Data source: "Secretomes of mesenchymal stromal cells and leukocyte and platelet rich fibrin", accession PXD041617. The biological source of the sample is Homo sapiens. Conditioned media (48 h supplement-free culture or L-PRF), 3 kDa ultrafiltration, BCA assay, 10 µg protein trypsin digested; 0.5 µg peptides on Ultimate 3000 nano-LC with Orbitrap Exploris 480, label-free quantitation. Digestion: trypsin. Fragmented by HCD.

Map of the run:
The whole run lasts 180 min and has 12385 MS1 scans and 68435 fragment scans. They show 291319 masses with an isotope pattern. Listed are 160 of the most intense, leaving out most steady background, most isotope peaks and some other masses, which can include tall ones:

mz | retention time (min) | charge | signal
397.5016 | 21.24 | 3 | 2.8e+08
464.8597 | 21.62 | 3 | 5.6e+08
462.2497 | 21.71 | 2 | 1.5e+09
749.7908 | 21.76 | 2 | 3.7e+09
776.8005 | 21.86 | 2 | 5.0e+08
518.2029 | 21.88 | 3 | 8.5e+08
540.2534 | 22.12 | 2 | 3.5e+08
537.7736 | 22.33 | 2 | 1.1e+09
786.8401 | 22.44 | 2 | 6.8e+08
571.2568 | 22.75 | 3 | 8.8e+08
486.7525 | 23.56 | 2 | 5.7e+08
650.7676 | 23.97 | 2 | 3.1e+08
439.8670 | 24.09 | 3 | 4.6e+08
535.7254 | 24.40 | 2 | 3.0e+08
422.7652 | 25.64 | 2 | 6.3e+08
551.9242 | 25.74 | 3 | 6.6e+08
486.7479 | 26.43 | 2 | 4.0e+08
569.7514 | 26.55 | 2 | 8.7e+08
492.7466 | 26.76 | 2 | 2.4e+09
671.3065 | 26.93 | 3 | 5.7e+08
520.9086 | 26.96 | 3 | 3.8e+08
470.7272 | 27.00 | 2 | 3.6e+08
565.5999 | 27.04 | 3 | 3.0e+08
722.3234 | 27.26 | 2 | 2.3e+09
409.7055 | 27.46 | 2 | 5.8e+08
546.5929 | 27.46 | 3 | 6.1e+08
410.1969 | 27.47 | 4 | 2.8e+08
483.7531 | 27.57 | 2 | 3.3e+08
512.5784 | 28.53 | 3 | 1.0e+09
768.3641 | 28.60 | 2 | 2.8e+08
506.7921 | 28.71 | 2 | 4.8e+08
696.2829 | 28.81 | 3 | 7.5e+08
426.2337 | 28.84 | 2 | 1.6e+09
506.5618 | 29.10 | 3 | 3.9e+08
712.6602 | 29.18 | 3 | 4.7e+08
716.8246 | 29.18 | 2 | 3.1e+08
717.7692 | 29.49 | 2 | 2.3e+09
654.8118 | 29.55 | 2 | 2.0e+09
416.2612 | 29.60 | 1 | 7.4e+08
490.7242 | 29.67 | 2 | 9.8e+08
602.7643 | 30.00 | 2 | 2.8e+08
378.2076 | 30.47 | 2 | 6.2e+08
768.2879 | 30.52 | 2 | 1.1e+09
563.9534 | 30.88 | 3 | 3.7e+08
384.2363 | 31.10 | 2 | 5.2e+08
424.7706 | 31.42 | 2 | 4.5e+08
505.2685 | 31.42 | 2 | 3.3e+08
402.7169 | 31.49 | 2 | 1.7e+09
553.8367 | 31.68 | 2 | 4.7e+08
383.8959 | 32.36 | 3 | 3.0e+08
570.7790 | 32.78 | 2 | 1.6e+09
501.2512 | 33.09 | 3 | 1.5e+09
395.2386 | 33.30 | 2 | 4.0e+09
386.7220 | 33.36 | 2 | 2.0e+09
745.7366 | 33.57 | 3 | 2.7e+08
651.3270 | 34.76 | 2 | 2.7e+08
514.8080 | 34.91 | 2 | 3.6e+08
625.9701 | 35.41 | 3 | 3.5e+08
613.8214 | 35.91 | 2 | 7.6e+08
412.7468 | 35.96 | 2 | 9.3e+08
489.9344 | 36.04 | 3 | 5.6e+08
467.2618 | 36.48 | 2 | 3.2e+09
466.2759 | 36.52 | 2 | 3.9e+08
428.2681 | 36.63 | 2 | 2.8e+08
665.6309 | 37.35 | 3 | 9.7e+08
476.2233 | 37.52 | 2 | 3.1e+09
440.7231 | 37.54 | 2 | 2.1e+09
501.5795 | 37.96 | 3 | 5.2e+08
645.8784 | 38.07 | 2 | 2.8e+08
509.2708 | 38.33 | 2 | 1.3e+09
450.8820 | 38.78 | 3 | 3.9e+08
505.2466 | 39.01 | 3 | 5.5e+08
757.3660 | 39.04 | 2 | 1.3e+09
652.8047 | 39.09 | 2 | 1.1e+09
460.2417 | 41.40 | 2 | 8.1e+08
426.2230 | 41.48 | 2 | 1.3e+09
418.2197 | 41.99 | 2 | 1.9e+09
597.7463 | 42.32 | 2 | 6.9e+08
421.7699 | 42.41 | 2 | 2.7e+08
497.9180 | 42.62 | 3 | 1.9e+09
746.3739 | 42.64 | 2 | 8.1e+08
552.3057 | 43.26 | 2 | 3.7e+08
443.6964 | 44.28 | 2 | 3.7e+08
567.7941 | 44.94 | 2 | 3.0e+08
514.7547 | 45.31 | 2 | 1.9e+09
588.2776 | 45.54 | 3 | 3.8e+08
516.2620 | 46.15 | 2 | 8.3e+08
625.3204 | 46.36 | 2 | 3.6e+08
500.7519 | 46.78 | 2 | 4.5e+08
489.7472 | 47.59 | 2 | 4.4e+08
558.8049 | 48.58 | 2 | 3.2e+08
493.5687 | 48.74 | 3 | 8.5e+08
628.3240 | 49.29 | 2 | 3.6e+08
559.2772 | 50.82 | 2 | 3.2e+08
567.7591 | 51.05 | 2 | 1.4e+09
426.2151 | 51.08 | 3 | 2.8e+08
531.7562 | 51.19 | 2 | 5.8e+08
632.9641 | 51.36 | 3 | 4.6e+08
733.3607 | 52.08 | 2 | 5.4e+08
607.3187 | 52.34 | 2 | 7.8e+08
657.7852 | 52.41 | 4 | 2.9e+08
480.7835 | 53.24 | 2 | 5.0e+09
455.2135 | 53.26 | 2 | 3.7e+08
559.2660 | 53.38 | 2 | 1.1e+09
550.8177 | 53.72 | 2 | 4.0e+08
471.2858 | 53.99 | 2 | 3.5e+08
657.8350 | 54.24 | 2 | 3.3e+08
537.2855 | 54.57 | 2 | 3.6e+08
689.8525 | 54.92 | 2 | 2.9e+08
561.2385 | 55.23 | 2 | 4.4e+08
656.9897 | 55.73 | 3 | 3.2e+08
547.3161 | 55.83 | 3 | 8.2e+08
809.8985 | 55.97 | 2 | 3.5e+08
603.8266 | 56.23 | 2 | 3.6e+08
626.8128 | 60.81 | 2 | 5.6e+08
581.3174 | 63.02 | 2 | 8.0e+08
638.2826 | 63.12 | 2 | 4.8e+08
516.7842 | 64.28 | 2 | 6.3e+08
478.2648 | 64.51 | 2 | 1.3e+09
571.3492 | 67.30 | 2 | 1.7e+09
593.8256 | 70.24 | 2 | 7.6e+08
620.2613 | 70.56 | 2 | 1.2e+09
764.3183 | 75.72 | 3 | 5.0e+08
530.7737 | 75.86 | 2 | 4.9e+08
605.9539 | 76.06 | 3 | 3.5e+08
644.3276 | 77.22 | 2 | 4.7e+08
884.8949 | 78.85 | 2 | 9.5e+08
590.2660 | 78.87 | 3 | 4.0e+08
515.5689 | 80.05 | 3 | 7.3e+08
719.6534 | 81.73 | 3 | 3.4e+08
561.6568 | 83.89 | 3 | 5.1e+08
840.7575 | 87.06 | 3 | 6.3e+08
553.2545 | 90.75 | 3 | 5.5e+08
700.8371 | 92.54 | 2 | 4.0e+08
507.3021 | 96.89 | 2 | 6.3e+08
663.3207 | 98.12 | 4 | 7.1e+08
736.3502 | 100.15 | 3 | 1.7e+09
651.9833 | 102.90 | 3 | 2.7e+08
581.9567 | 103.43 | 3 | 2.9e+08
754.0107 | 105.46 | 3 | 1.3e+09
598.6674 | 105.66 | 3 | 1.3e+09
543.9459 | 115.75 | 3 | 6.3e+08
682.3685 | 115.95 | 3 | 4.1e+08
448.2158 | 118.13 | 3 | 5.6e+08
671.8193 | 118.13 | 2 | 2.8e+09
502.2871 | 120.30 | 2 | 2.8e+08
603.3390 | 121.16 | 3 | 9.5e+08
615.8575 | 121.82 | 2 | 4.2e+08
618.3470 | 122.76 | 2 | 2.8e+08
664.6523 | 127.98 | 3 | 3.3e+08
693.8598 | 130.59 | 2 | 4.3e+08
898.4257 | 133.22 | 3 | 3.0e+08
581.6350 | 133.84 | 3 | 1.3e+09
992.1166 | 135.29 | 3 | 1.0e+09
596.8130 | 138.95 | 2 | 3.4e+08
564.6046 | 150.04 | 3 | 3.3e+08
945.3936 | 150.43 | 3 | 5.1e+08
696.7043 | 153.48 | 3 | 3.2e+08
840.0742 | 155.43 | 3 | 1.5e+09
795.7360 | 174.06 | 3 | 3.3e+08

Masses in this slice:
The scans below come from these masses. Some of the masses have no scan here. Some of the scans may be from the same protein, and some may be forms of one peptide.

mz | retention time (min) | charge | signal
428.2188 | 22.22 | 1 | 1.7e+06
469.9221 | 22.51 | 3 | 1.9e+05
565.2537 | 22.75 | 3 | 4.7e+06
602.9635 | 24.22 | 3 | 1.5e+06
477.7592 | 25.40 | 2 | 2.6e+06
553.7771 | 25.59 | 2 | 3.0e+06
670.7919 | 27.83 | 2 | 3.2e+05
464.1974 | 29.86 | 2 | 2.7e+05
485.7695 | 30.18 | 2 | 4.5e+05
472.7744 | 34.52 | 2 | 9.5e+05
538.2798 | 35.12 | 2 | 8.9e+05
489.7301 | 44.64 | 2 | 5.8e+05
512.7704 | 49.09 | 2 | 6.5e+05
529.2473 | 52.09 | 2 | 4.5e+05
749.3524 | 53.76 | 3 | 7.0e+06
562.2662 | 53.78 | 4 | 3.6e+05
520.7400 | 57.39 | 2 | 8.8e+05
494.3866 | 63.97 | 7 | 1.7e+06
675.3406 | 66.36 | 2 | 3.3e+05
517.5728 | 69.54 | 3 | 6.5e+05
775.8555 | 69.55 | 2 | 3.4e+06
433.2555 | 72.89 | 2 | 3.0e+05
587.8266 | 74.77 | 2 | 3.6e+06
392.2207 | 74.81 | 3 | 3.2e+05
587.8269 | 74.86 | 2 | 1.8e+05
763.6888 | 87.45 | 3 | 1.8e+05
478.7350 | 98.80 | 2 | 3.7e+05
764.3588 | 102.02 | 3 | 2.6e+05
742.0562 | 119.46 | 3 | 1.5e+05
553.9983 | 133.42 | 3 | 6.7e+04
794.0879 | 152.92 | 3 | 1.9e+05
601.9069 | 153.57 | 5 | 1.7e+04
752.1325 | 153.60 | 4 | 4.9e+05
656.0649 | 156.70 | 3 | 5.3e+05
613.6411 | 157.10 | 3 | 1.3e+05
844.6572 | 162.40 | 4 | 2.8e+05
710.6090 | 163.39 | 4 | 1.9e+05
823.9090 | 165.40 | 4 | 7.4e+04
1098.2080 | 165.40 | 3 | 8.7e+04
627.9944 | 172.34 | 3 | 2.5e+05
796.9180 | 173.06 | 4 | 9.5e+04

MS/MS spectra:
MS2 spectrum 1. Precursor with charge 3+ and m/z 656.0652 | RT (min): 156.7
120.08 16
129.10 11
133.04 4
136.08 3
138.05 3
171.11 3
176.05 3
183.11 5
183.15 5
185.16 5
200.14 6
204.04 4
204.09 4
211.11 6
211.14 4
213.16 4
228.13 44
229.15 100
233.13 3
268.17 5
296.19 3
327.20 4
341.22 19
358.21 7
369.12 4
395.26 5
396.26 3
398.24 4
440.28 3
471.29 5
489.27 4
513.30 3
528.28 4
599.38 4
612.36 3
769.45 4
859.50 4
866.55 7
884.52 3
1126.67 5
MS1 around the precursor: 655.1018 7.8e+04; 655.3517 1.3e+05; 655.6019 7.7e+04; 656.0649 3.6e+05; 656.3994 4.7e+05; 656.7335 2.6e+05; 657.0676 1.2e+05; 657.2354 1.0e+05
First choice: LNLVATPLFLKPGIPYPI, 0.90
Fragment matches: 229.15 = y2, 228.13 = b2, 341.22 = b3, 120.08 = imm(F), 358.21 = internal PLF, 200.14 = a2, 211.11 = b2-NH3, 268.17 = internal PGI, 185.16 = internal LV-CO, 327.20 = internal NLV, 528.28 = internal PGIPY, 489.27 = y4, 398.24 = internal NLVA, 213.16 = internal LV, 211.14 = y2-H2O, 884.52 = y8, 136.08 = imm(Y), 440.28 = b4, 171.11 = internal VA, 396.26 = internal LKPG

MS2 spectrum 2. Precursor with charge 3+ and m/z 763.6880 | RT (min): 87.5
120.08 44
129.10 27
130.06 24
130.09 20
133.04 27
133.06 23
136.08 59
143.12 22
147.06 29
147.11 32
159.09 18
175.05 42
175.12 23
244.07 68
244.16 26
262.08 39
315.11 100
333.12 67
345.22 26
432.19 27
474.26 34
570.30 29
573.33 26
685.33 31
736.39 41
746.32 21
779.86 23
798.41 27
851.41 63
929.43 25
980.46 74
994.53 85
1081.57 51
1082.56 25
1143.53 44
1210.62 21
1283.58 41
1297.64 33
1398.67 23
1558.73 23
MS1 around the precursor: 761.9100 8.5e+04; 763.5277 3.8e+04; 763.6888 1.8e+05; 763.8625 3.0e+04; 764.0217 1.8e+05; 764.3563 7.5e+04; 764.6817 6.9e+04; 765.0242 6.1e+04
First choice: [+43.0058]-MSAVEGIC[+57.0215]TSESPVIDHQGTK, 0.90
Fragment matches: 315.11 = b3-H2O, 994.53 = y9, 244.07 = b2-H2O, 333.12 = b3, 1081.57 = y10, 175.05 = b1, 262.08 = b2, 1297.64 = y12, 147.11 = y1, 685.33 = y6, 147.06 = a1, 570.30 = y5, 129.10 = y1-H2O, 798.41 = y7, 133.04 = imm(C(cam)), 432.19 = b4, 929.43 = y17 2+, 779.86 = y14 2+, 1558.73 = y14, 1398.67 = y13, 1210.62 = y11, 130.09 = y1-NH3

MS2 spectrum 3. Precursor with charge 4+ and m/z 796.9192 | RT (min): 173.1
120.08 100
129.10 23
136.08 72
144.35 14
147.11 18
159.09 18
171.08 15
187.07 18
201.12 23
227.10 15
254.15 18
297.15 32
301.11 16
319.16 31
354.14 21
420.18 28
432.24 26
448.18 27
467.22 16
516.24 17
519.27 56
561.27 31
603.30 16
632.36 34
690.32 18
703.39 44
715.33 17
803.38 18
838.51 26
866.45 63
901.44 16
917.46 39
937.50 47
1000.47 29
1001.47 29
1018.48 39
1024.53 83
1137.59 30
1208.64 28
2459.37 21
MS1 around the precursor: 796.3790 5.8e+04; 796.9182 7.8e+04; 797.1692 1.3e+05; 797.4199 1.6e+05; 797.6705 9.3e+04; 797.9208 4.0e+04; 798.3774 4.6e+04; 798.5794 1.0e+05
First choice: ADNFLLENTLPAQSTFTLAISAYALSLGDK, 0.99
Fragment matches: 120.08 = imm(F), 1024.53 = y10, 136.08 = imm(Y), 866.45 = y8, 519.27 = y5, 937.50 = y9, 703.39 = y7, 1018.48 = b9, 632.36 = y6, 297.15 = internal PAQ, 561.27 = b5, 319.16 = y3, 1137.59 = y11, 1001.47 = b9-NH3, 1000.47 = b9-H2O, 1208.64 = y12, 420.18 = a4, 448.18 = b4, 432.24 = y4, 201.12 = internal IS, 129.10 = y1-H2O, 187.07 = b2, 803.38 = b7, 147.11 = y1, 301.11 = b3

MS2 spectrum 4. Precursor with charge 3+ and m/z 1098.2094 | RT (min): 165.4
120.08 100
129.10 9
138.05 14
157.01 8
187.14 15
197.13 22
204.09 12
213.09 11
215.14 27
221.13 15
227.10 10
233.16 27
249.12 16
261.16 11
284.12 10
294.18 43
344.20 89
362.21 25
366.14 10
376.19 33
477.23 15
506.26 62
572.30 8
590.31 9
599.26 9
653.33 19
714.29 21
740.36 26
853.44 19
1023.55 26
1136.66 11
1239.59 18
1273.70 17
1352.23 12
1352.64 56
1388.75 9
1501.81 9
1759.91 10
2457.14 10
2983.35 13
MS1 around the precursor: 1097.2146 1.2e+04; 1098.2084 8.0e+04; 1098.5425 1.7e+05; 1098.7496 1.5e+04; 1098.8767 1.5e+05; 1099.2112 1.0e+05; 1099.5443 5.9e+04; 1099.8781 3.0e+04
First choice: LTFIDPEGSEVDMVEEIDHIGIISFPDFK, 0.90
Fragment matches: 120.08 = imm(F), 344.20 = b3-H2O, 506.26 = y4, 294.18 = y2, 376.19 = internal FID, 233.16 = internal FI-CO, 215.14 = b2, 740.36 = y6, 1023.55 = y9, 362.21 = b3, 197.13 = b2-H2O, 853.44 = y7, 653.33 = y5, 1273.70 = y11, 249.12 = internal TF, 187.14 = a2, 477.23 = internal TFID, 221.13 = internal TF-CO, 261.16 = internal FI, 213.09 = internal DP, 1759.91 = y15, 284.12 = internal PEG, 1388.75 = y12, 590.31 = b5, 129.10 = y1-H2O, 1501.81 = y13, 572.30 = b5-H2O

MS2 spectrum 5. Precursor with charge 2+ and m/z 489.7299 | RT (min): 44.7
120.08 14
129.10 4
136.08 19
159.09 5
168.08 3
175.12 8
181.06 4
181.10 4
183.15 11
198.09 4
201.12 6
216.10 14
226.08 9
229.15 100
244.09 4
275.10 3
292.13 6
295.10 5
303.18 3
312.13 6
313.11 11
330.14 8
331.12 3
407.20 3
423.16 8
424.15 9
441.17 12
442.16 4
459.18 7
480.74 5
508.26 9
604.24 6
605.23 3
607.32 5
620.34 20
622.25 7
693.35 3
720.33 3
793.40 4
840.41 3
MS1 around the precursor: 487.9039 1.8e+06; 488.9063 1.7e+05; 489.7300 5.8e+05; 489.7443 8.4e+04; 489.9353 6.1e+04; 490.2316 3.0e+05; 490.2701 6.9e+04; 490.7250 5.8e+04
First choice: ENSQYQPI, 0.99
Fragment matches: 229.15 = y2, 136.08 = imm(Y), 216.10 = a2, 441.17 = b4-H2O, 313.11 = b3-H2O, 226.08 = b2-H2O, 330.14 = internal NSQ, 459.18 = b4, 622.25 = b5, 604.24 = b5-H2O, 292.13 = internal QY, 312.13 = internal NSQ-H2O, 442.16 = b4-NH3, 244.09 = b2, 605.23 = b5-NH3, 331.12 = b3

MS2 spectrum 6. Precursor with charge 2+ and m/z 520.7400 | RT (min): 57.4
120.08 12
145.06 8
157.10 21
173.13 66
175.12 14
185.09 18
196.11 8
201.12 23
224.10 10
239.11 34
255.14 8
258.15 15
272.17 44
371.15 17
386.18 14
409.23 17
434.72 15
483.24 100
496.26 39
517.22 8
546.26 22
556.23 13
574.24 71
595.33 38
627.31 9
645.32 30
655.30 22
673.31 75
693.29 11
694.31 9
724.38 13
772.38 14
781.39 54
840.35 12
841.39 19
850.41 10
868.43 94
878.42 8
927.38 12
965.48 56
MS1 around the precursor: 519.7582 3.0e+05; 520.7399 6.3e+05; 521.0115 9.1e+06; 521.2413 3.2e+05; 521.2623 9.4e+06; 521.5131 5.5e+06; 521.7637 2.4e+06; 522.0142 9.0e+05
First choice: LSFEEMER, 0.75
Fragment matches: 173.13 = a2, 201.12 = b2, 175.12 = y1, 840.35 = y6, 927.38 = y7, 120.08 = imm(F), 693.29 = y5

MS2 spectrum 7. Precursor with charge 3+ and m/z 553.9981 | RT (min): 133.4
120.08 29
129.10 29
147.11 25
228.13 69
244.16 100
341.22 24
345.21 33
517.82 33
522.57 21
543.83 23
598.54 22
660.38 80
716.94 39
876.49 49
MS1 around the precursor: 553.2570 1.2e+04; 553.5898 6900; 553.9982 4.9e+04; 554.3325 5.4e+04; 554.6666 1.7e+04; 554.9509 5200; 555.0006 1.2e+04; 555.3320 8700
First choice: [+43.0058]-ALLVGEHLNIIVTPK, 0.85
Fragment matches: 244.16 = y2, 660.38 = y12 2+, 228.13 = b2, 876.49 = b8, 716.94 = y13 2+, 345.21 = y3, 517.82 = y9 2+, 129.10 = y1-H2O, 147.11 = y1, 341.22 = b3

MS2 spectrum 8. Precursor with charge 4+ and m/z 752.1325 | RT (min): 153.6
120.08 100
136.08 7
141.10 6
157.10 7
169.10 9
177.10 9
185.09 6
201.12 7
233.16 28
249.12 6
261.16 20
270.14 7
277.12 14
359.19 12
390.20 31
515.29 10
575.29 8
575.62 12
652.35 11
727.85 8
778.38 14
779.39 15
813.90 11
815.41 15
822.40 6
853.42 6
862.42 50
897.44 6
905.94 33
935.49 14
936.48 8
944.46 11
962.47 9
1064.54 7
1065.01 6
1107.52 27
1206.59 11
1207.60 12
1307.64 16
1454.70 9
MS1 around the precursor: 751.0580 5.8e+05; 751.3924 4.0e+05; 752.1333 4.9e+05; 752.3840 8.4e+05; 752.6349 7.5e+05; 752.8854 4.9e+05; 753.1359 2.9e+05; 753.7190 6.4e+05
First choice: IFELFEVGFLSPATFTVYEYHRPDK, 0.99
Fragment matches: 120.08 = imm(F), 862.42 = y14 2+, 905.94 = y15 2+, 390.20 = b3, 233.16 = a2, 1107.52 = y8, 261.16 = b2, 1307.64 = y10, 815.41 = y6, 779.39 = b6, 778.38 = y12 2+, 935.49 = b8, 277.12 = internal FE, 359.19 = y3, 1207.60 = y9 13C, 1206.59 = y9, 652.35 = y5, 813.90 = y13 2+, 944.46 = y7, 515.29 = y4, 1454.70 = y11, 962.47 = y16 2+, 169.10 = internal PA, 575.29 = y14 3+, 727.85 = y11 2+, 201.12 = internal LS, 1064.54 = y18 2+, 136.08 = imm(Y), 270.14 = internal PAT, 157.10 = internal VG, 897.44 = y15-NH3 2+, 249.12 = internal TF, 853.42 = y14-H2O 2+, 141.10 = internal PA-CO, 185.09 = internal SP

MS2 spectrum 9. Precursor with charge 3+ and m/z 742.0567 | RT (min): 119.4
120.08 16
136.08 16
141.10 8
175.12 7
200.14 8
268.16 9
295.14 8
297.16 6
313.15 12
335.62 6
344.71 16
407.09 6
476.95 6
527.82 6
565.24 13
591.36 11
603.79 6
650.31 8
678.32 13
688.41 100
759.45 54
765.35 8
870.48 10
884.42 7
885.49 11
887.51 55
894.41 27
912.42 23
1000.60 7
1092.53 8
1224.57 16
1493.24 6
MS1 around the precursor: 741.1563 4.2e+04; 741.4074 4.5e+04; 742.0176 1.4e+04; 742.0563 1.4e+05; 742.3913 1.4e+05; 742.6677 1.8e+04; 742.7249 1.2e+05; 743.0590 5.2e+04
First choice: TYYHLSFPTNIQAPAVVFR, 0.99
Fragment matches: 688.41 = y6, 887.51 = y8, 759.45 = y7, 894.41 = b7-H2O, 912.42 = b7, 344.71 = y6 2+, 120.08 = imm(F), 1224.57 = b10, 136.08 = imm(Y), 678.32 = b5, 565.24 = b4, 313.15 = internal PTN, 591.36 = y5, 870.48 = y8-NH3, 268.16 = internal PAV, 765.35 = b6, 295.14 = internal PTN-H2O, 175.12 = y1, 1000.60 = y9, 297.16 = internal QAP

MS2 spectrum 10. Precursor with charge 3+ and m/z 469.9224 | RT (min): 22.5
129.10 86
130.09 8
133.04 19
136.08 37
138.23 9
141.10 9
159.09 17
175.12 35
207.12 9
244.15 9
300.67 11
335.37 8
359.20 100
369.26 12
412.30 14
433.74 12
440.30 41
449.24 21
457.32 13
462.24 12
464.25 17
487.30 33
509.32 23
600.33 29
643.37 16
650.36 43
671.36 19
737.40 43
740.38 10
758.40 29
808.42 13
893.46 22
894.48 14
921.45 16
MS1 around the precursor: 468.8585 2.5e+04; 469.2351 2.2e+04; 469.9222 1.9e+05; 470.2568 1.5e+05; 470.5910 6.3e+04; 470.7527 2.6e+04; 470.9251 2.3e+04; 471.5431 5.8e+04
First choice: RIVAC[+57.0215]ASYKPSR, 0.99
Fragment matches: 359.20 = y3, 737.40 = y6, 650.36 = y5, 440.30 = b4, 136.08 = imm(Y), 175.12 = y1, 487.30 = y4, 758.40 = b7, 600.33 = b5, 893.46 = a8, 671.36 = b6, 133.04 = imm(C(cam)), 464.25 = precursor-NH3 3+, 643.37 = a6, 921.45 = b8, 412.30 = a4, 808.42 = y7, 369.26 = b3, 300.67 = b5 2+, 740.38 = b7-H2O, 244.15 = y4 2+

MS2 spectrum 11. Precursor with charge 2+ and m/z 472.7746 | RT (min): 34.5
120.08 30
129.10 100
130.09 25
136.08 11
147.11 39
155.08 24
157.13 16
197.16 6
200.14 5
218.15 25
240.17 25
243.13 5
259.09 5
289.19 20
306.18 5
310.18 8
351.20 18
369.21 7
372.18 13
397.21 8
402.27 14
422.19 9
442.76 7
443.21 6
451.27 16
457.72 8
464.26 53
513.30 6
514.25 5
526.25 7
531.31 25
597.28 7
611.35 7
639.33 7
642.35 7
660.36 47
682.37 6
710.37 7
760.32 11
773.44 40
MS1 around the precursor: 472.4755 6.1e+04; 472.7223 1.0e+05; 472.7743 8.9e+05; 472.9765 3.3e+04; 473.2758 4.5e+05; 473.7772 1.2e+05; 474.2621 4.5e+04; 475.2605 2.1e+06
First choice: [+43.0058]-KIEEIAAK, 0.90
Fragment matches: 129.10 = y1-H2O, 464.26 = precursor-NH3 2+, 660.36 = y6, 773.44 = y7, 147.11 = y1, 531.31 = y5, 130.09 = y1-NH3, 218.15 = y2, 289.19 = y3, 402.27 = y4, 372.18 = internal IEE, 397.21 = b3-NH3, 639.33 = b5-NH3, 642.35 = y6-H2O, 710.37 = b6-NH3, 526.25 = b4-NH3, 443.21 = internal EEIA, 513.30 = y5-H2O, 200.14 = y2-H2O, 259.09 = internal EE, 243.13 = internal IE

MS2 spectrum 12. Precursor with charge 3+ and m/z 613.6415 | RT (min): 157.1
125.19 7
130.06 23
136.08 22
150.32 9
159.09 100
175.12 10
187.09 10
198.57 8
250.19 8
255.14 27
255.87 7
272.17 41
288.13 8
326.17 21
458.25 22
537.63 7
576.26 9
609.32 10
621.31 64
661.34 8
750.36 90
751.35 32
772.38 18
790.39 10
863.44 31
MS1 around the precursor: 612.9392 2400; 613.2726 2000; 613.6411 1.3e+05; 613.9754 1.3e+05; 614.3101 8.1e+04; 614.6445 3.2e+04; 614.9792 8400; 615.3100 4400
First choice: YPLDSLTWIEYWPR, 0.99
Fragment matches: 159.09 = imm(W), 750.36 = y5, 621.31 = y4, 272.17 = y2, 863.44 = y6, 255.14 = y2-NH3, 136.08 = imm(Y), 458.25 = y3, 326.17 = internal PLD, 772.38 = b7-H2O, 790.39 = b7, 175.12 = y1, 576.26 = b5, 288.13 = internal TW

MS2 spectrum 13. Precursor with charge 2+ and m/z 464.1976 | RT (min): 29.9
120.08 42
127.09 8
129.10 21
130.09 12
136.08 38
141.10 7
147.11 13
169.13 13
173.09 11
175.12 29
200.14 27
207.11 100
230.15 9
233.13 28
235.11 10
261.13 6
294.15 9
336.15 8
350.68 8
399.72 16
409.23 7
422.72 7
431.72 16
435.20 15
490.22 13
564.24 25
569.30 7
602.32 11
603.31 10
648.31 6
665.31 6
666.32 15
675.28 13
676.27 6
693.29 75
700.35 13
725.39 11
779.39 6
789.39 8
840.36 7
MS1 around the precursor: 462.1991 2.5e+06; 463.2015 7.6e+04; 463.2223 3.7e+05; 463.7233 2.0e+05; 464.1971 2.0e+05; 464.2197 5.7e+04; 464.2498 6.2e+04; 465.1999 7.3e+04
First choice: SFEEMER, 0.99
Fragment matches: 207.11 = a2, 693.29 = y5, 120.08 = imm(F), 175.12 = y1, 564.24 = y4, 435.20 = y3, 675.28 = y5-H2O, 235.11 = b2, 336.15 = a3, 840.36 = y6, 676.27 = y5-NH3

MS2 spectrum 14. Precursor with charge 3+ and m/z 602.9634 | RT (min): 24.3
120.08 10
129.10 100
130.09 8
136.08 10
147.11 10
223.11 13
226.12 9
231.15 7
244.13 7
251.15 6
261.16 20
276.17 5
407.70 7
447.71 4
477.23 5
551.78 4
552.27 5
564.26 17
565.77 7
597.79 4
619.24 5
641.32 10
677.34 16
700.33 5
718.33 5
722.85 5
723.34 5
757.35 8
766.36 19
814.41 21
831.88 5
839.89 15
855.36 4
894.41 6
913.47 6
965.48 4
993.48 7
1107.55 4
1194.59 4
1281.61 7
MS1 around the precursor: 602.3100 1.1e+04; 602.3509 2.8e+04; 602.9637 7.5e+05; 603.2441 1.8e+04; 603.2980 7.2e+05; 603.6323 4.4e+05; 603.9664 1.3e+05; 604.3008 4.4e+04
First choice: KFSYSSGHVHLSSENK, 0.99
Fragment matches: 129.10 = y1-H2O, 814.41 = y7, 261.16 = y2, 766.36 = y14 2+, 564.26 = y5, 677.34 = y6, 839.89 = y15 2+, 147.11 = y1, 641.32 = y12 2+, 120.08 = imm(F), 136.08 = imm(Y), 757.35 = b7, 130.09 = y1-NH3, 407.70 = y7 2+, 1281.61 = y12, 993.48 = b9, 244.13 = y2-NH3, 565.77 = b10 2+, 894.41 = b8, 913.47 = y8, 251.15 = internal HL, 276.17 = b2, 477.23 = y4, 723.34 = y13 2+ 13C, 722.85 = y13 2+, 700.33 = b6, 447.71 = b8 2+, 965.48 = a9, 1107.55 = y10, 597.79 = y11 2+, 1194.59 = y11

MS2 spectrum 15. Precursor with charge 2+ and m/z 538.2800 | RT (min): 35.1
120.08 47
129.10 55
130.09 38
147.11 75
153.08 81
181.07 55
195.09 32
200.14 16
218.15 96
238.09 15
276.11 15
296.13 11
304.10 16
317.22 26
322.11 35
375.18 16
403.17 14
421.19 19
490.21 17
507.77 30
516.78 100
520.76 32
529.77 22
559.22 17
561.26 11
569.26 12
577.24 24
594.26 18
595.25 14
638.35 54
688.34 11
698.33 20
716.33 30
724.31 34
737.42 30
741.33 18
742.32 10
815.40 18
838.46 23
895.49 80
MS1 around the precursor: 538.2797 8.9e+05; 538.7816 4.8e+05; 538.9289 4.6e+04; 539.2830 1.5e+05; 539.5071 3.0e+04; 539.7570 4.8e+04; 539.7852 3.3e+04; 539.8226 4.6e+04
First choice: [+43.0058]-HGTVSSFVAK, 0.90
Fragment matches: 218.15 = y2, 153.08 = a1, 895.49 = y9, 147.11 = y1, 129.10 = y1-H2O, 181.07 = b1, 638.35 = y6, 120.08 = imm(F), 130.09 = y1-NH3, 737.42 = y7, 317.22 = y3, 838.46 = y8, 529.77 = precursor-NH3 2+, 594.26 = b6-H2O, 741.33 = b7-H2O, 200.14 = y2-H2O, 238.09 = b2

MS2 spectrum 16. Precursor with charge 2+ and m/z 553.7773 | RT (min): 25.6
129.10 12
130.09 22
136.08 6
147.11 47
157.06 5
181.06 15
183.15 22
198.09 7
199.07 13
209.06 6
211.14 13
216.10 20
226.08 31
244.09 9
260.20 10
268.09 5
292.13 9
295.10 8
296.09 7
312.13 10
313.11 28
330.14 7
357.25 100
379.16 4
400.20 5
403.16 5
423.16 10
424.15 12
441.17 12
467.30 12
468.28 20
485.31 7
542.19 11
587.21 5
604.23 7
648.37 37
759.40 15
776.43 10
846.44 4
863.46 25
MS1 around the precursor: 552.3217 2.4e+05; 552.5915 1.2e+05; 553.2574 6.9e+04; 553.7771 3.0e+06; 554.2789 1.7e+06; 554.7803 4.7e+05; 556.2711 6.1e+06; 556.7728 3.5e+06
First choice: ENSQYQPIK, 0.99
Fragment matches: 357.25 = y3, 147.11 = y1, 648.37 = y5, 226.08 = b2-H2O, 313.11 = b3-H2O, 863.46 = y7, 183.15 = internal PI-CO, 130.09 = y1-NH3, 468.28 = y4-NH3, 216.10 = a2, 759.40 = y6-NH3, 211.14 = internal PI, 129.10 = y1-H2O, 467.30 = y4-H2O, 441.17 = b4-H2O, 260.20 = y2, 312.13 = internal NSQ-H2O, 776.43 = y6, 292.13 = internal QY, 244.09 = b2, 330.14 = internal NSQ, 604.23 = b5-H2O, 485.31 = y4, 136.08 = imm(Y), 846.44 = y7-NH3, 379.16 = internal SQY

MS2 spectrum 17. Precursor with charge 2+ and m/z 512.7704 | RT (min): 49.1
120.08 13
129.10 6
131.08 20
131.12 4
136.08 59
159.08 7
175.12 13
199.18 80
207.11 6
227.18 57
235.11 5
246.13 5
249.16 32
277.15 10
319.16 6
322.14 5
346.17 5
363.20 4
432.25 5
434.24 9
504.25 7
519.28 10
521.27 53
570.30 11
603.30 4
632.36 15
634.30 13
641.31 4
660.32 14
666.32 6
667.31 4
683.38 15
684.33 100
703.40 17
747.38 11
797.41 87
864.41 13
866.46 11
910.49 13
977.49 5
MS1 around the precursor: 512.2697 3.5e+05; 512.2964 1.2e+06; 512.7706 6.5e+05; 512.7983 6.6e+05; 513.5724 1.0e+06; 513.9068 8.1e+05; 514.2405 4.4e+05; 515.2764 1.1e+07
Relative to scan 3, this peptide measures about 2160.12 Da lighter. The peaks in common include scan 3's y3, y4, y5, y6, y7 and y8.
First choice: SAYALSLGDK, 0.95
Fragment matches: 136.08 = imm(Y), 131.08 = a2, 703.40 = y7, 632.36 = y6, 866.46 = y8, 519.28 = y5, 159.08 = b2, 504.25 = precursor-NH3 2+, 319.16 = y3, 129.10 = y1-H2O, 322.14 = b3, 432.25 = y4

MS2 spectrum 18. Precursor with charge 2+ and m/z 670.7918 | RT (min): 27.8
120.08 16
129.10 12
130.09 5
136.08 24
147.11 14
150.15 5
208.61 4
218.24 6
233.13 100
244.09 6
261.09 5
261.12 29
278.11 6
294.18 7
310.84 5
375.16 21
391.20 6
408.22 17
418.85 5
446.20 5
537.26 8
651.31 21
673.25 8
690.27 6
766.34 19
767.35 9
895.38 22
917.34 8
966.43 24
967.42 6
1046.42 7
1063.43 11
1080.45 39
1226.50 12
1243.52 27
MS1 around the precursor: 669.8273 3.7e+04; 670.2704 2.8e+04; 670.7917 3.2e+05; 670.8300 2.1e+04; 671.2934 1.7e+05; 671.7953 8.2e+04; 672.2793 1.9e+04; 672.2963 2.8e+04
First choice: PYNAEDNENFK, 0.99
Fragment matches: 233.13 = a2, 1080.45 = y9, 261.12 = b2, 1243.52 = y10, 136.08 = imm(Y), 966.43 = y8, 895.38 = y7, 651.31 = y5, 375.16 = b3, 766.34 = y6, 408.22 = y3, 120.08 = imm(F), 147.11 = y1, 1226.50 = y10-NH3, 129.10 = y1-H2O, 1063.43 = y9-NH3, 537.26 = y4, 673.25 = b6-NH3, 294.18 = y2, 690.27 = b6, 278.11 = internal YN, 391.20 = y3-NH3, 244.09 = internal NE, 446.20 = b4, 130.09 = y1-NH3

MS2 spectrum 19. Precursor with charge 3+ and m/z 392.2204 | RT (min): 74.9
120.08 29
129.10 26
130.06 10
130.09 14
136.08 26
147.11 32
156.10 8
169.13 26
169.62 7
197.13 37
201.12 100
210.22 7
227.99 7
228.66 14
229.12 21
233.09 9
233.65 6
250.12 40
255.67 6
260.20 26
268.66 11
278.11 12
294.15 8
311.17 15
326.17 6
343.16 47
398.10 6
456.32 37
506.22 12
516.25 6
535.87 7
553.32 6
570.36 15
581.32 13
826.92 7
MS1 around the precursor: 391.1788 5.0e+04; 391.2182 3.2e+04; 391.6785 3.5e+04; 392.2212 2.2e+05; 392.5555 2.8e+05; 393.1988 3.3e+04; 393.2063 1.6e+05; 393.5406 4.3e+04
First choice: DINYVNPVIK, 0.99
Fragment matches: 201.12 = a2, 343.16 = b3, 250.12 = internal NY-CO, 456.32 = y4, 197.13 = internal PV, 147.11 = y1, 129.10 = y1-H2O, 169.13 = internal PV-CO, 260.20 = y2, 136.08 = imm(Y), 229.12 = b2, 311.17 = internal VNP, 570.36 = y5, 228.66 = y4 2+, 130.09 = y1-NH3, 278.11 = internal NY, 506.22 = b4

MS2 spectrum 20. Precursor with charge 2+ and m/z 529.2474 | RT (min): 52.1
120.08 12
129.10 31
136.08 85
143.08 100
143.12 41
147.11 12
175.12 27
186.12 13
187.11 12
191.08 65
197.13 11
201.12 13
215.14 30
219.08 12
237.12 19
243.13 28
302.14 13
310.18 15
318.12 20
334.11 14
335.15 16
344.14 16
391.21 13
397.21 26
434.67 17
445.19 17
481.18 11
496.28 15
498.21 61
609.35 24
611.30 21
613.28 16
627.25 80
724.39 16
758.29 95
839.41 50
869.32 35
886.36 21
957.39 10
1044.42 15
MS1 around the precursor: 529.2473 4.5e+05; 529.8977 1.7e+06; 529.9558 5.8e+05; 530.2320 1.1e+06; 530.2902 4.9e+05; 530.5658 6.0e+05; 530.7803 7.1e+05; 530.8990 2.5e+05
First choice: SMDIDVSYK, 0.99
Fragment matches: 136.08 = imm(Y), 191.08 = a2, 839.41 = y7, 129.10 = y1-H2O, 397.21 = y3, 611.30 = y5, 724.39 = y6, 344.14 = internal DID, 496.28 = y4, 310.18 = y2, 334.11 = b3, 302.14 = internal DVS, 147.11 = y1, 219.08 = b2

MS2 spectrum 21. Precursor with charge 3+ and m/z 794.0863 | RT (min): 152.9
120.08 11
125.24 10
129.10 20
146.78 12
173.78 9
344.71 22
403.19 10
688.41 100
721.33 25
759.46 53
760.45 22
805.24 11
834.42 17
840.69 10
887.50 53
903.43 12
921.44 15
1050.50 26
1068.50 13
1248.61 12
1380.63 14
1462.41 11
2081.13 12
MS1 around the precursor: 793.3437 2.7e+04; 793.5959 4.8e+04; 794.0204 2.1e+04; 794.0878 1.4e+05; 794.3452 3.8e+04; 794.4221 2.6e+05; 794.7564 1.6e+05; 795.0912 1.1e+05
First choice: [+43.0058]-ITYYHLSFPTNIQAPAVVFR, 0.35
Fragment matches: 688.41 = y6, 759.46 = y7, 887.50 = y8, 1050.50 = b8-H2O, 721.33 = b5, 344.71 = y6 2+, 129.10 = a1, 834.42 = b6, 921.44 = b7, 1068.50 = b8, 1248.61 = b10-H2O, 903.43 = b7-H2O, 120.08 = imm(F), 403.19 = b3-H2O

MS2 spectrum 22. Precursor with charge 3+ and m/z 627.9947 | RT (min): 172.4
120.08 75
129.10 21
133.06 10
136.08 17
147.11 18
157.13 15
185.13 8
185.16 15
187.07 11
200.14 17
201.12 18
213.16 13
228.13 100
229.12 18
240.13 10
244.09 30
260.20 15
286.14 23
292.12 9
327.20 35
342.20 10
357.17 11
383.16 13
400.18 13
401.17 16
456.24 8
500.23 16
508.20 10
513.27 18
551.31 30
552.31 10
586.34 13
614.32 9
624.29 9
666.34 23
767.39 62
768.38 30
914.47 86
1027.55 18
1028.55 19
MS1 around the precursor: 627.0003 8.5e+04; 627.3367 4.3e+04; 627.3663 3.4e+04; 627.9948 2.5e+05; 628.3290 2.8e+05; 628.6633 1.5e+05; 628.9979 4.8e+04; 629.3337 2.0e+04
First choice: [+43.0058]-ALVEGVDQLFTDYQIK, 0.90
Fragment matches: 228.13 = b2, 914.47 = y7, 120.08 = imm(F), 767.39 = y6, 327.20 = b3, 244.09 = internal DQ, 551.31 = y4, 666.34 = y5, 286.14 = internal VEG, 129.10 = y1-H2O, 1028.55 = y8 13C, 229.12 = internal VE, 1027.55 = y8, 513.27 = b5, 147.11 = y1, 201.12 = internal VE-CO, 136.08 = imm(Y), 200.14 = a2, 401.17 = internal EGVD, 260.20 = y2, 185.16 = internal LV-CO, 400.18 = internal GVDQ, 213.16 = internal LV, 187.07 = internal EG, 342.20 = internal LVE

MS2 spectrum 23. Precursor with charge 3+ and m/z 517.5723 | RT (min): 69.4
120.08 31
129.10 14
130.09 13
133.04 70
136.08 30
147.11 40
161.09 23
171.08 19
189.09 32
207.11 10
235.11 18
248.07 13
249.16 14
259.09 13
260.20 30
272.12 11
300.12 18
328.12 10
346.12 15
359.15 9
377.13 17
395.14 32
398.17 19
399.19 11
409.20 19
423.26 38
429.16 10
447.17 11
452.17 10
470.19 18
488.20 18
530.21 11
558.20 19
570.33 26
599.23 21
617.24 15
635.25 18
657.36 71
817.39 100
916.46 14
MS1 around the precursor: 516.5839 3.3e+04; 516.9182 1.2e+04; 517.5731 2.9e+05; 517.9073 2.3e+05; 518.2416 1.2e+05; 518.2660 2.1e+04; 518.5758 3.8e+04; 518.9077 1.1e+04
First choice: TSTSEEVC[+57.0215]SFYLK, 0.99
Fragment matches: 817.39 = y6, 657.36 = y5, 133.04 = imm(C(cam)), 147.11 = y1, 423.26 = y3, 395.14 = internal C[+57.0215]SF, 189.09 = b2, 120.08 = imm(F), 136.08 = imm(Y), 260.20 = y2, 570.33 = y4, 161.09 = a2, 398.17 = internal SFY, 409.20 = y6 2+, 171.08 = b2-H2O, 558.20 = internal C[+57.0215]SFY, 235.11 = internal SF, 635.25 = b6, 488.20 = b5-H2O, 377.13 = internal C[+57.0215]SF-H2O, 346.12 = internal SEE, 617.24 = b6-H2O, 916.46 = y7, 129.10 = y1-H2O, 248.07 = internal C[+57.0215]S, 130.09 = y1-NH3, 259.09 = internal EE, 447.17 = internal TSEE, 272.12 = b3-H2O, 207.11 = internal SF-CO, 359.15 = b4-H2O

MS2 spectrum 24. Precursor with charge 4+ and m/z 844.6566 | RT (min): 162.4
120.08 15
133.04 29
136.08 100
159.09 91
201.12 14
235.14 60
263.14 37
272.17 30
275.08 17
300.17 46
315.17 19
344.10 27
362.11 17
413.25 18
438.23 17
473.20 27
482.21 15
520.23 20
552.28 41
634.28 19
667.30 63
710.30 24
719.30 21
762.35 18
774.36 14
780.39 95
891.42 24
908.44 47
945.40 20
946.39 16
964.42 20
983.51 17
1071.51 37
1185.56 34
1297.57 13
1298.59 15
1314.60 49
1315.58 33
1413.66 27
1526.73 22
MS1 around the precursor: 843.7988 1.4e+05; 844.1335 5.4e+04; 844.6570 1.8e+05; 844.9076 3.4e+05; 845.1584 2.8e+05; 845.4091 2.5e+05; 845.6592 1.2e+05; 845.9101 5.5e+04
First choice: YVEQNQNSIC[+57.0215]NSLLWLVENYQLDNGSFK, 0.99
Fragment matches: 136.08 = imm(Y), 780.39 = y7, 159.09 = imm(W), 667.30 = y6, 235.14 = a2, 1314.60 = y11, 908.44 = y8, 300.17 = internal LW, 552.28 = y5, 263.14 = b2, 1071.51 = y9, 1185.56 = y10, 272.17 = internal LW-CO, 133.04 = imm(C(cam)), 344.10 = internal C[+57.0215]NS-H2O, 1413.66 = y12, 891.42 = y8-NH3, 1526.73 = y13, 520.23 = b4, 945.40 = b8-H2O, 634.28 = b5, 315.17 = internal NSI, 762.35 = b6, 413.25 = internal LLW, 438.23 = y4, 362.11 = internal C[+57.0215]NS, 275.08 = internal C[+57.0215]N, 946.39 = b8-NH3, 120.08 = imm(F), 201.12 = internal SI, 1297.57 = y11-NH3

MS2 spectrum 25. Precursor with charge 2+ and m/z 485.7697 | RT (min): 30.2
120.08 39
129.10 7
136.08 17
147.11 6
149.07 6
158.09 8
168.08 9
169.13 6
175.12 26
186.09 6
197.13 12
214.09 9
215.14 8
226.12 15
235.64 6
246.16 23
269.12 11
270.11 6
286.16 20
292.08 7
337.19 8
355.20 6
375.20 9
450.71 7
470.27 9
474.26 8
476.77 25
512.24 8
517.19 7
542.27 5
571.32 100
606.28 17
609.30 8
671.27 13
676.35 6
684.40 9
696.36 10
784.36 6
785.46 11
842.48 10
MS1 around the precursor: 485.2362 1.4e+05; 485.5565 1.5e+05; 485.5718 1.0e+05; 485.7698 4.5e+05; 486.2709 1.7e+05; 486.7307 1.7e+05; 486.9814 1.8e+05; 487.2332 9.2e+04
First choice: QGTLPVEAR, 0.99
Fragment matches: 571.32 = y5, 175.12 = y1, 476.77 = precursor-H2O 2+, 246.16 = y2, 286.16 = y5 2+, 197.13 = internal PV, 785.46 = y7, 269.12 = b3-H2O, 842.48 = y8, 684.40 = y6, 168.08 = b2-H2O, 375.20 = y3, 158.09 = a2, 474.26 = y4, 215.14 = internal TL, 186.09 = b2, 169.13 = internal PV-CO, 270.11 = b3-NH3

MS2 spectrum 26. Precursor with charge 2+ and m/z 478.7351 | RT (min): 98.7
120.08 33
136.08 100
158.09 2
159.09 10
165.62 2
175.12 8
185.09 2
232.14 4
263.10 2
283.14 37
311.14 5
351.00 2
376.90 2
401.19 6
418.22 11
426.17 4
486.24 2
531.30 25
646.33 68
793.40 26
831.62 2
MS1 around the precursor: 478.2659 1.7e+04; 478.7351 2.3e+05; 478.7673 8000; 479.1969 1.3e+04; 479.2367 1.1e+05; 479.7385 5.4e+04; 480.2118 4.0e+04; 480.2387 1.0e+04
First choice: FYDKPMR, 0.80
Fragment matches: 136.08 = imm(Y), 646.33 = y5, 283.14 = a2, 120.08 = imm(F), 531.30 = y4, 175.12 = y1, 311.14 = b2, 426.17 = b3, 158.09 = y1-NH3

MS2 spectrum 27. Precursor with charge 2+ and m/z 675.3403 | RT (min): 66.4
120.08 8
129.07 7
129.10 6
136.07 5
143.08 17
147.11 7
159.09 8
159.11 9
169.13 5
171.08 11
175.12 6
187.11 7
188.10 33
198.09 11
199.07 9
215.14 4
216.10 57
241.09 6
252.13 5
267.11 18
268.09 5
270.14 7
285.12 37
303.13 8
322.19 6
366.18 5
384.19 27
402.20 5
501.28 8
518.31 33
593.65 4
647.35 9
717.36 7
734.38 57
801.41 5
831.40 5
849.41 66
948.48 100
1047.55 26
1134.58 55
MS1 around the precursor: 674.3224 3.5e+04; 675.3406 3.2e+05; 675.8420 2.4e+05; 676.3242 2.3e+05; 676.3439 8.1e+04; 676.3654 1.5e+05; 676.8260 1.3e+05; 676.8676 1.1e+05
First choice: NTSVVDSEPVRF, 0.99
Fragment matches: 948.48 = y8, 849.41 = y7, 734.38 = y6, 216.10 = b2, 1134.58 = y10, 285.12 = b3-H2O, 188.10 = a2, 518.31 = y4, 384.19 = b4-H2O, 1047.55 = y9, 198.09 = b2-H2O, 199.07 = b2-NH3, 647.35 = y5, 159.11 = internal SV-CO, 120.08 = imm(F), 303.13 = b3, 501.28 = y4-NH3, 187.11 = internal SV, 717.36 = y6-NH3, 322.19 = y2, 402.20 = b4, 831.40 = y7-H2O

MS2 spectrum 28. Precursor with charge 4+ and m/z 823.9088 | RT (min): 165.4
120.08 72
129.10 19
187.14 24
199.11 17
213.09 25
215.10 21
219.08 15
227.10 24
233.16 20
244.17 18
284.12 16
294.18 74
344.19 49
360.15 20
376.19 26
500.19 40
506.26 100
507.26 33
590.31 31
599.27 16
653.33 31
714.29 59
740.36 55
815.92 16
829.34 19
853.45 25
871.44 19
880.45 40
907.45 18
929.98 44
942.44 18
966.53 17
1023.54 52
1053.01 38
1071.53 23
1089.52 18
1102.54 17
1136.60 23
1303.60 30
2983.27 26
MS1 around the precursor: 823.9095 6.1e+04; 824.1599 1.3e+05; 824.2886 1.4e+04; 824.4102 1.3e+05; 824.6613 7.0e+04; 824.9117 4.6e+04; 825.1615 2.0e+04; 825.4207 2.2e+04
Same neutral mass as scan 4, at another charge and at about the same time. Recurring here: scan 4's b5, y2, y4, y5, y6, y7 and y9.
First choice: LTFIDPEGSEVDMVEEIDHIGIISFPDFK, 0.98
Fragment matches: 506.26 = y4, 294.18 = y2, 120.08 = imm(F), 740.36 = y6, 1023.54 = y9, 344.19 = b3-H2O, 929.98 = y16 2+, 880.45 = y15 2+, 1053.01 = y18 2+, 653.33 = y5, 590.31 = b5, 1303.60 = b12, 376.19 = internal FID, 213.09 = internal DP, 853.45 = y7, 227.10 = internal PE, 187.14 = a2, 129.10 = y1-H2O, 871.44 = y15-H2O 2+, 1089.52 = b10, 942.44 = b9-H2O, 966.53 = y8, 199.11 = internal PE-CO, 1102.54 = y19 2+, 284.12 = internal PEG, 815.92 = y14 2+

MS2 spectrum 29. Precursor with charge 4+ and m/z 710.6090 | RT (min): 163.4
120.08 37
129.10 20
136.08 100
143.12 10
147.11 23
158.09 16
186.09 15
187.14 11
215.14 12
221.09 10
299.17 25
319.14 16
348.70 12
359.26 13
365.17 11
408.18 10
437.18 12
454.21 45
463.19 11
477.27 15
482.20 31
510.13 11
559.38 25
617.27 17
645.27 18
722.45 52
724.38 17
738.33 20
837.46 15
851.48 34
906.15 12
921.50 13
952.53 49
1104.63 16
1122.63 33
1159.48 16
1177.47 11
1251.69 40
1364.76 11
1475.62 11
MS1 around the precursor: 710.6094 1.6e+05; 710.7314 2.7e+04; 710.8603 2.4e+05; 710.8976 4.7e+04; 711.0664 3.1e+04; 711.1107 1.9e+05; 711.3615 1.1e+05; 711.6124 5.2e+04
First choice: YGGGFYSTQDTINAIEGLTEYSLLVK, 0.99
Fragment matches: 136.08 = imm(Y), 722.45 = y6, 952.53 = y8, 454.21 = a5, 1251.69 = y11, 120.08 = imm(F), 851.48 = y7, 1122.63 = y10, 482.20 = b5, 559.38 = y5, 299.17 = internal INA, 147.11 = y1, 129.10 = y1-H2O, 645.27 = b6, 617.27 = a6, 319.14 = internal GGGF, 158.09 = internal NA-CO, 1159.48 = b11-H2O, 1104.63 = y10-H2O, 477.27 = internal YSLL, 186.09 = internal NA, 359.26 = y3, 215.14 = internal TI, 1177.47 = b11, 187.14 = internal TI-CO, 1364.76 = y12, 1475.62 = b14, 221.09 = b2

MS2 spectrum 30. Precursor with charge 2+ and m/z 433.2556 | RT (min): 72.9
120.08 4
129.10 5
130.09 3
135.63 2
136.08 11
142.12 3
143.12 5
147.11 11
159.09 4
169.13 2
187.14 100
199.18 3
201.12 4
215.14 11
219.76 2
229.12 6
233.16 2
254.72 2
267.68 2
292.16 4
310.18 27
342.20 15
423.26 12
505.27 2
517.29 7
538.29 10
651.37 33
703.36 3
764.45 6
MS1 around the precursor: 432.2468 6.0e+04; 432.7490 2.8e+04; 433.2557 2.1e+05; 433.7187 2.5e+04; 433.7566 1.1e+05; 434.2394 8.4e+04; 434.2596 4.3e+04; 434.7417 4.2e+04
First choice: TLLDIYK, 0.99
Fragment matches: 187.14 = a2, 651.37 = y5, 310.18 = y2, 342.20 = internal LLD, 423.26 = y3, 136.08 = imm(Y), 147.11 = y1, 215.14 = b2, 538.29 = y4, 764.45 = y6, 229.12 = internal LD, 129.10 = y1-H2O, 292.16 = y2-H2O, 201.12 = internal LD-CO, 130.09 = y1-NH3

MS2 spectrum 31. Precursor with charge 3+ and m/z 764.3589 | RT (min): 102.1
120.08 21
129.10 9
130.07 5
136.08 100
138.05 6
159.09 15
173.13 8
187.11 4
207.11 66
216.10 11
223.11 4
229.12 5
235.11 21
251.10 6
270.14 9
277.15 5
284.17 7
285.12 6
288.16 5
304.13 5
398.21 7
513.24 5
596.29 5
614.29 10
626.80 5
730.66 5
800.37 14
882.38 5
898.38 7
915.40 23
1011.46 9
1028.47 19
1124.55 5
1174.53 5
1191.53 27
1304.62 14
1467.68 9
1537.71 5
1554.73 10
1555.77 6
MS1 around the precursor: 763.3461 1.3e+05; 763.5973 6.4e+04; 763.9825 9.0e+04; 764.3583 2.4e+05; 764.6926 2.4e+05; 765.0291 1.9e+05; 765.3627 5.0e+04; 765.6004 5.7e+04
First choice: AYSSLSQSYLYIDWTDNHK, 0.99
Fragment matches: 136.08 = imm(Y), 207.11 = a2, 1191.53 = y9, 915.40 = y7, 235.11 = b2, 1028.47 = y8, 159.09 = imm(W), 800.37 = y6, 1304.62 = y10, 216.10 = internal SQ, 614.29 = y5, 1554.73 = y12, 129.10 = y1-H2O, 1467.68 = y11, 270.14 = internal SSL-H2O, 1011.46 = y8-NH3, 398.21 = y3, 898.38 = y7-NH3, 284.17 = y2, 251.10 = internal YS, 288.16 = internal SSL, 1537.71 = y12-NH3, 304.13 = b3-H2O, 229.12 = internal ID, 277.15 = internal YL, 513.24 = y4, 223.11 = internal YS-CO

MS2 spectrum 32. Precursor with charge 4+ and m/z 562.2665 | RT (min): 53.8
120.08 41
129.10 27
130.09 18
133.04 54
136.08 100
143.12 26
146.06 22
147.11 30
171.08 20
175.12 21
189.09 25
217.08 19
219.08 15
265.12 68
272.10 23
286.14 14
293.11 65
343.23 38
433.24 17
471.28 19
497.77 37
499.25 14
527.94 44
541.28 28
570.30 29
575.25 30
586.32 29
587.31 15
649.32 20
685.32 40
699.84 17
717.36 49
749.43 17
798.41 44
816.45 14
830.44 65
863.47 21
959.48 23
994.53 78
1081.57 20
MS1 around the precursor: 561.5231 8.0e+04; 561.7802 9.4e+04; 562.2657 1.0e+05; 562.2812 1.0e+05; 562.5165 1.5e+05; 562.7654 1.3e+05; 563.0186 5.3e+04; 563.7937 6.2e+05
Against scan 2, the neutral mass is about 43.01 Da lighter. The peaks in common include that scan's y1, y5, y6, y7, y9 and y10. Moved by the same mass: scan 2's b2 to 219.08.
First choice: MSAVEGIC[+57.0215]TSESPVIDHQGTK, 0.99
Fragment matches: 994.53 = y9, 133.04 = imm(C(cam)), 798.41 = y7, 685.32 = y6, 497.77 = y9 2+, 575.25 = b6, 147.11 = y1, 570.30 = y5, 541.28 = y10 2+, 129.10 = y1-H2O, 272.10 = b3-H2O, 1081.57 = y10, 649.32 = y12 2+, 130.09 = y1-NH3, 433.24 = y4, 699.84 = y13 2+, 219.08 = b2, 286.14 = internal VEG

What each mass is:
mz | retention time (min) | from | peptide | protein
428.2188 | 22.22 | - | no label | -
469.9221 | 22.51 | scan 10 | RIVAC[+57.0215]ASYKPSR | C5
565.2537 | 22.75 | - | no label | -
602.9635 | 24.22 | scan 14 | KFSYSSGHVHLSSENK | C5
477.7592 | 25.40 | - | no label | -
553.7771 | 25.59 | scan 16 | ENSQYQPIK | C5
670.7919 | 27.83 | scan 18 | PYNAEDNENFK | CZIB
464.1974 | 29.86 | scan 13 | SFEEMER | NEXN
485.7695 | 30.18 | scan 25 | QGTLPVEAR | C5
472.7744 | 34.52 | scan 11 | [+43.0058]-KIEEIAAK | C5
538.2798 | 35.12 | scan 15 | [+43.0058]-HGTVSSFVAK | FBLN1
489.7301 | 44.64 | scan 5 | ENSQYQPI | C5
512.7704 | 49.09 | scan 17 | SAYALSLGDK | C5
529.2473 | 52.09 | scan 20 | SMDIDVSYK | C5
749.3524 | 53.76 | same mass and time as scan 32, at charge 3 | MSAVEGIC[+57.0215]TSESPVIDHQGTK | C5
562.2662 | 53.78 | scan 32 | MSAVEGIC[+57.0215]TSESPVIDHQGTK | C5
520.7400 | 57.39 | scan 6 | LSFEEMER (uncertain) | NEXN, if the peptide is right
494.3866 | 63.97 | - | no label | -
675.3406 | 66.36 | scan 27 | NTSVVDSEPVRF | NEXN
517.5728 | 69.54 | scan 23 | TSTSEEVC[+57.0215]SFYLK | C5
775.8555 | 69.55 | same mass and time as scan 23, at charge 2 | TSTSEEVC[+57.0215]SFYLK | C5
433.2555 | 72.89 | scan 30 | TLLDIYK | C5
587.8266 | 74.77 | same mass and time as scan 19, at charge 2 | DINYVNPVIK | C5
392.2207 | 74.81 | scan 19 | DINYVNPVIK | C5
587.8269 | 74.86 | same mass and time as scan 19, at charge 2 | DINYVNPVIK | C5
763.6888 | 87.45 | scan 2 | [+43.0058]-MSAVEGIC[+57.0215]TSESPVIDHQGTK | C5
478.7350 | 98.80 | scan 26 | FYDKPMR (uncertain) | SNRPA, if the peptide is right
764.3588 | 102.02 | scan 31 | AYSSLSQSYLYIDWTDNHK | C5
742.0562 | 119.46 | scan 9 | TYYHLSFPTNIQAPAVVFR | FBLN1
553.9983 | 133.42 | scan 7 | [+43.0058]-ALLVGEHLNIIVTPK | C5
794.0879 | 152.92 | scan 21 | [+43.0058]-ITYYHLSFPTNIQAPAVVFR (only a guess) | FBLN1, if the peptide is right
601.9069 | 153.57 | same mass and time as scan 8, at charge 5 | IFELFEVGFLSPATFTVYEYHRPDK | C5
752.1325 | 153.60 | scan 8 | IFELFEVGFLSPATFTVYEYHRPDK | C5
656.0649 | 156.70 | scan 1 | LNLVATPLFLKPGIPYPI | C5
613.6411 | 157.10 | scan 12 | YPLDSLTWIEYWPR | C5
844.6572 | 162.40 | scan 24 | YVEQNQNSIC[+57.0215]NSLLWLVENYQLDNGSFK | C5
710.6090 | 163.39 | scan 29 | YGGGFYSTQDTINAIEGLTEYSLLVK | C5
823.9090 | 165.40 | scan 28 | LTFIDPEGSEVDMVEEIDHIGIISFPDFK | C5
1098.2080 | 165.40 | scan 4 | LTFIDPEGSEVDMVEEIDHIGIISFPDFK | C5
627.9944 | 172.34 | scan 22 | [+43.0058]-ALVEGVDQLFTDYQIK | C5
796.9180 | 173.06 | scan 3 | ADNFLLENTLPAQSTFTLAISAYALSLGDK | C5

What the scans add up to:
- Scans 1, 2, 3, 4, 5, 7, 8, 10, 11, 12, 14, 16, 17, 19, 20, 22, 23, 24, 25, 28, 29, 30, 31 and 32: 22 peptides of Complement C5 (C5, P01031). These scans cover residues 63-78, 161-189, 354-371, 456-489, 682-689, 859-879, 1092-1128, 1130-1138, 1171-1200, 1263-1272, 1280-1305, 1310-1318, 1368-1380, 1401-1412, 1441-1456, 1479-1503, 1580-1586 and 1637-1650 of its 1676 residues.
- Scans 9 and 15: 2 peptides of Isoform C of Fibulin-1 (FBLN1, P23142-4). These scans cover residues 587-605 and 665-674 of its 683 residues. Scan 21 may belong here too.
- Scans 13 and 27: 2 peptides of Nexilin (NEXN, Q0ZGT2). These scans cover residues 313-319 and 590-601 of its 675 residues. Scan 6 may belong here too.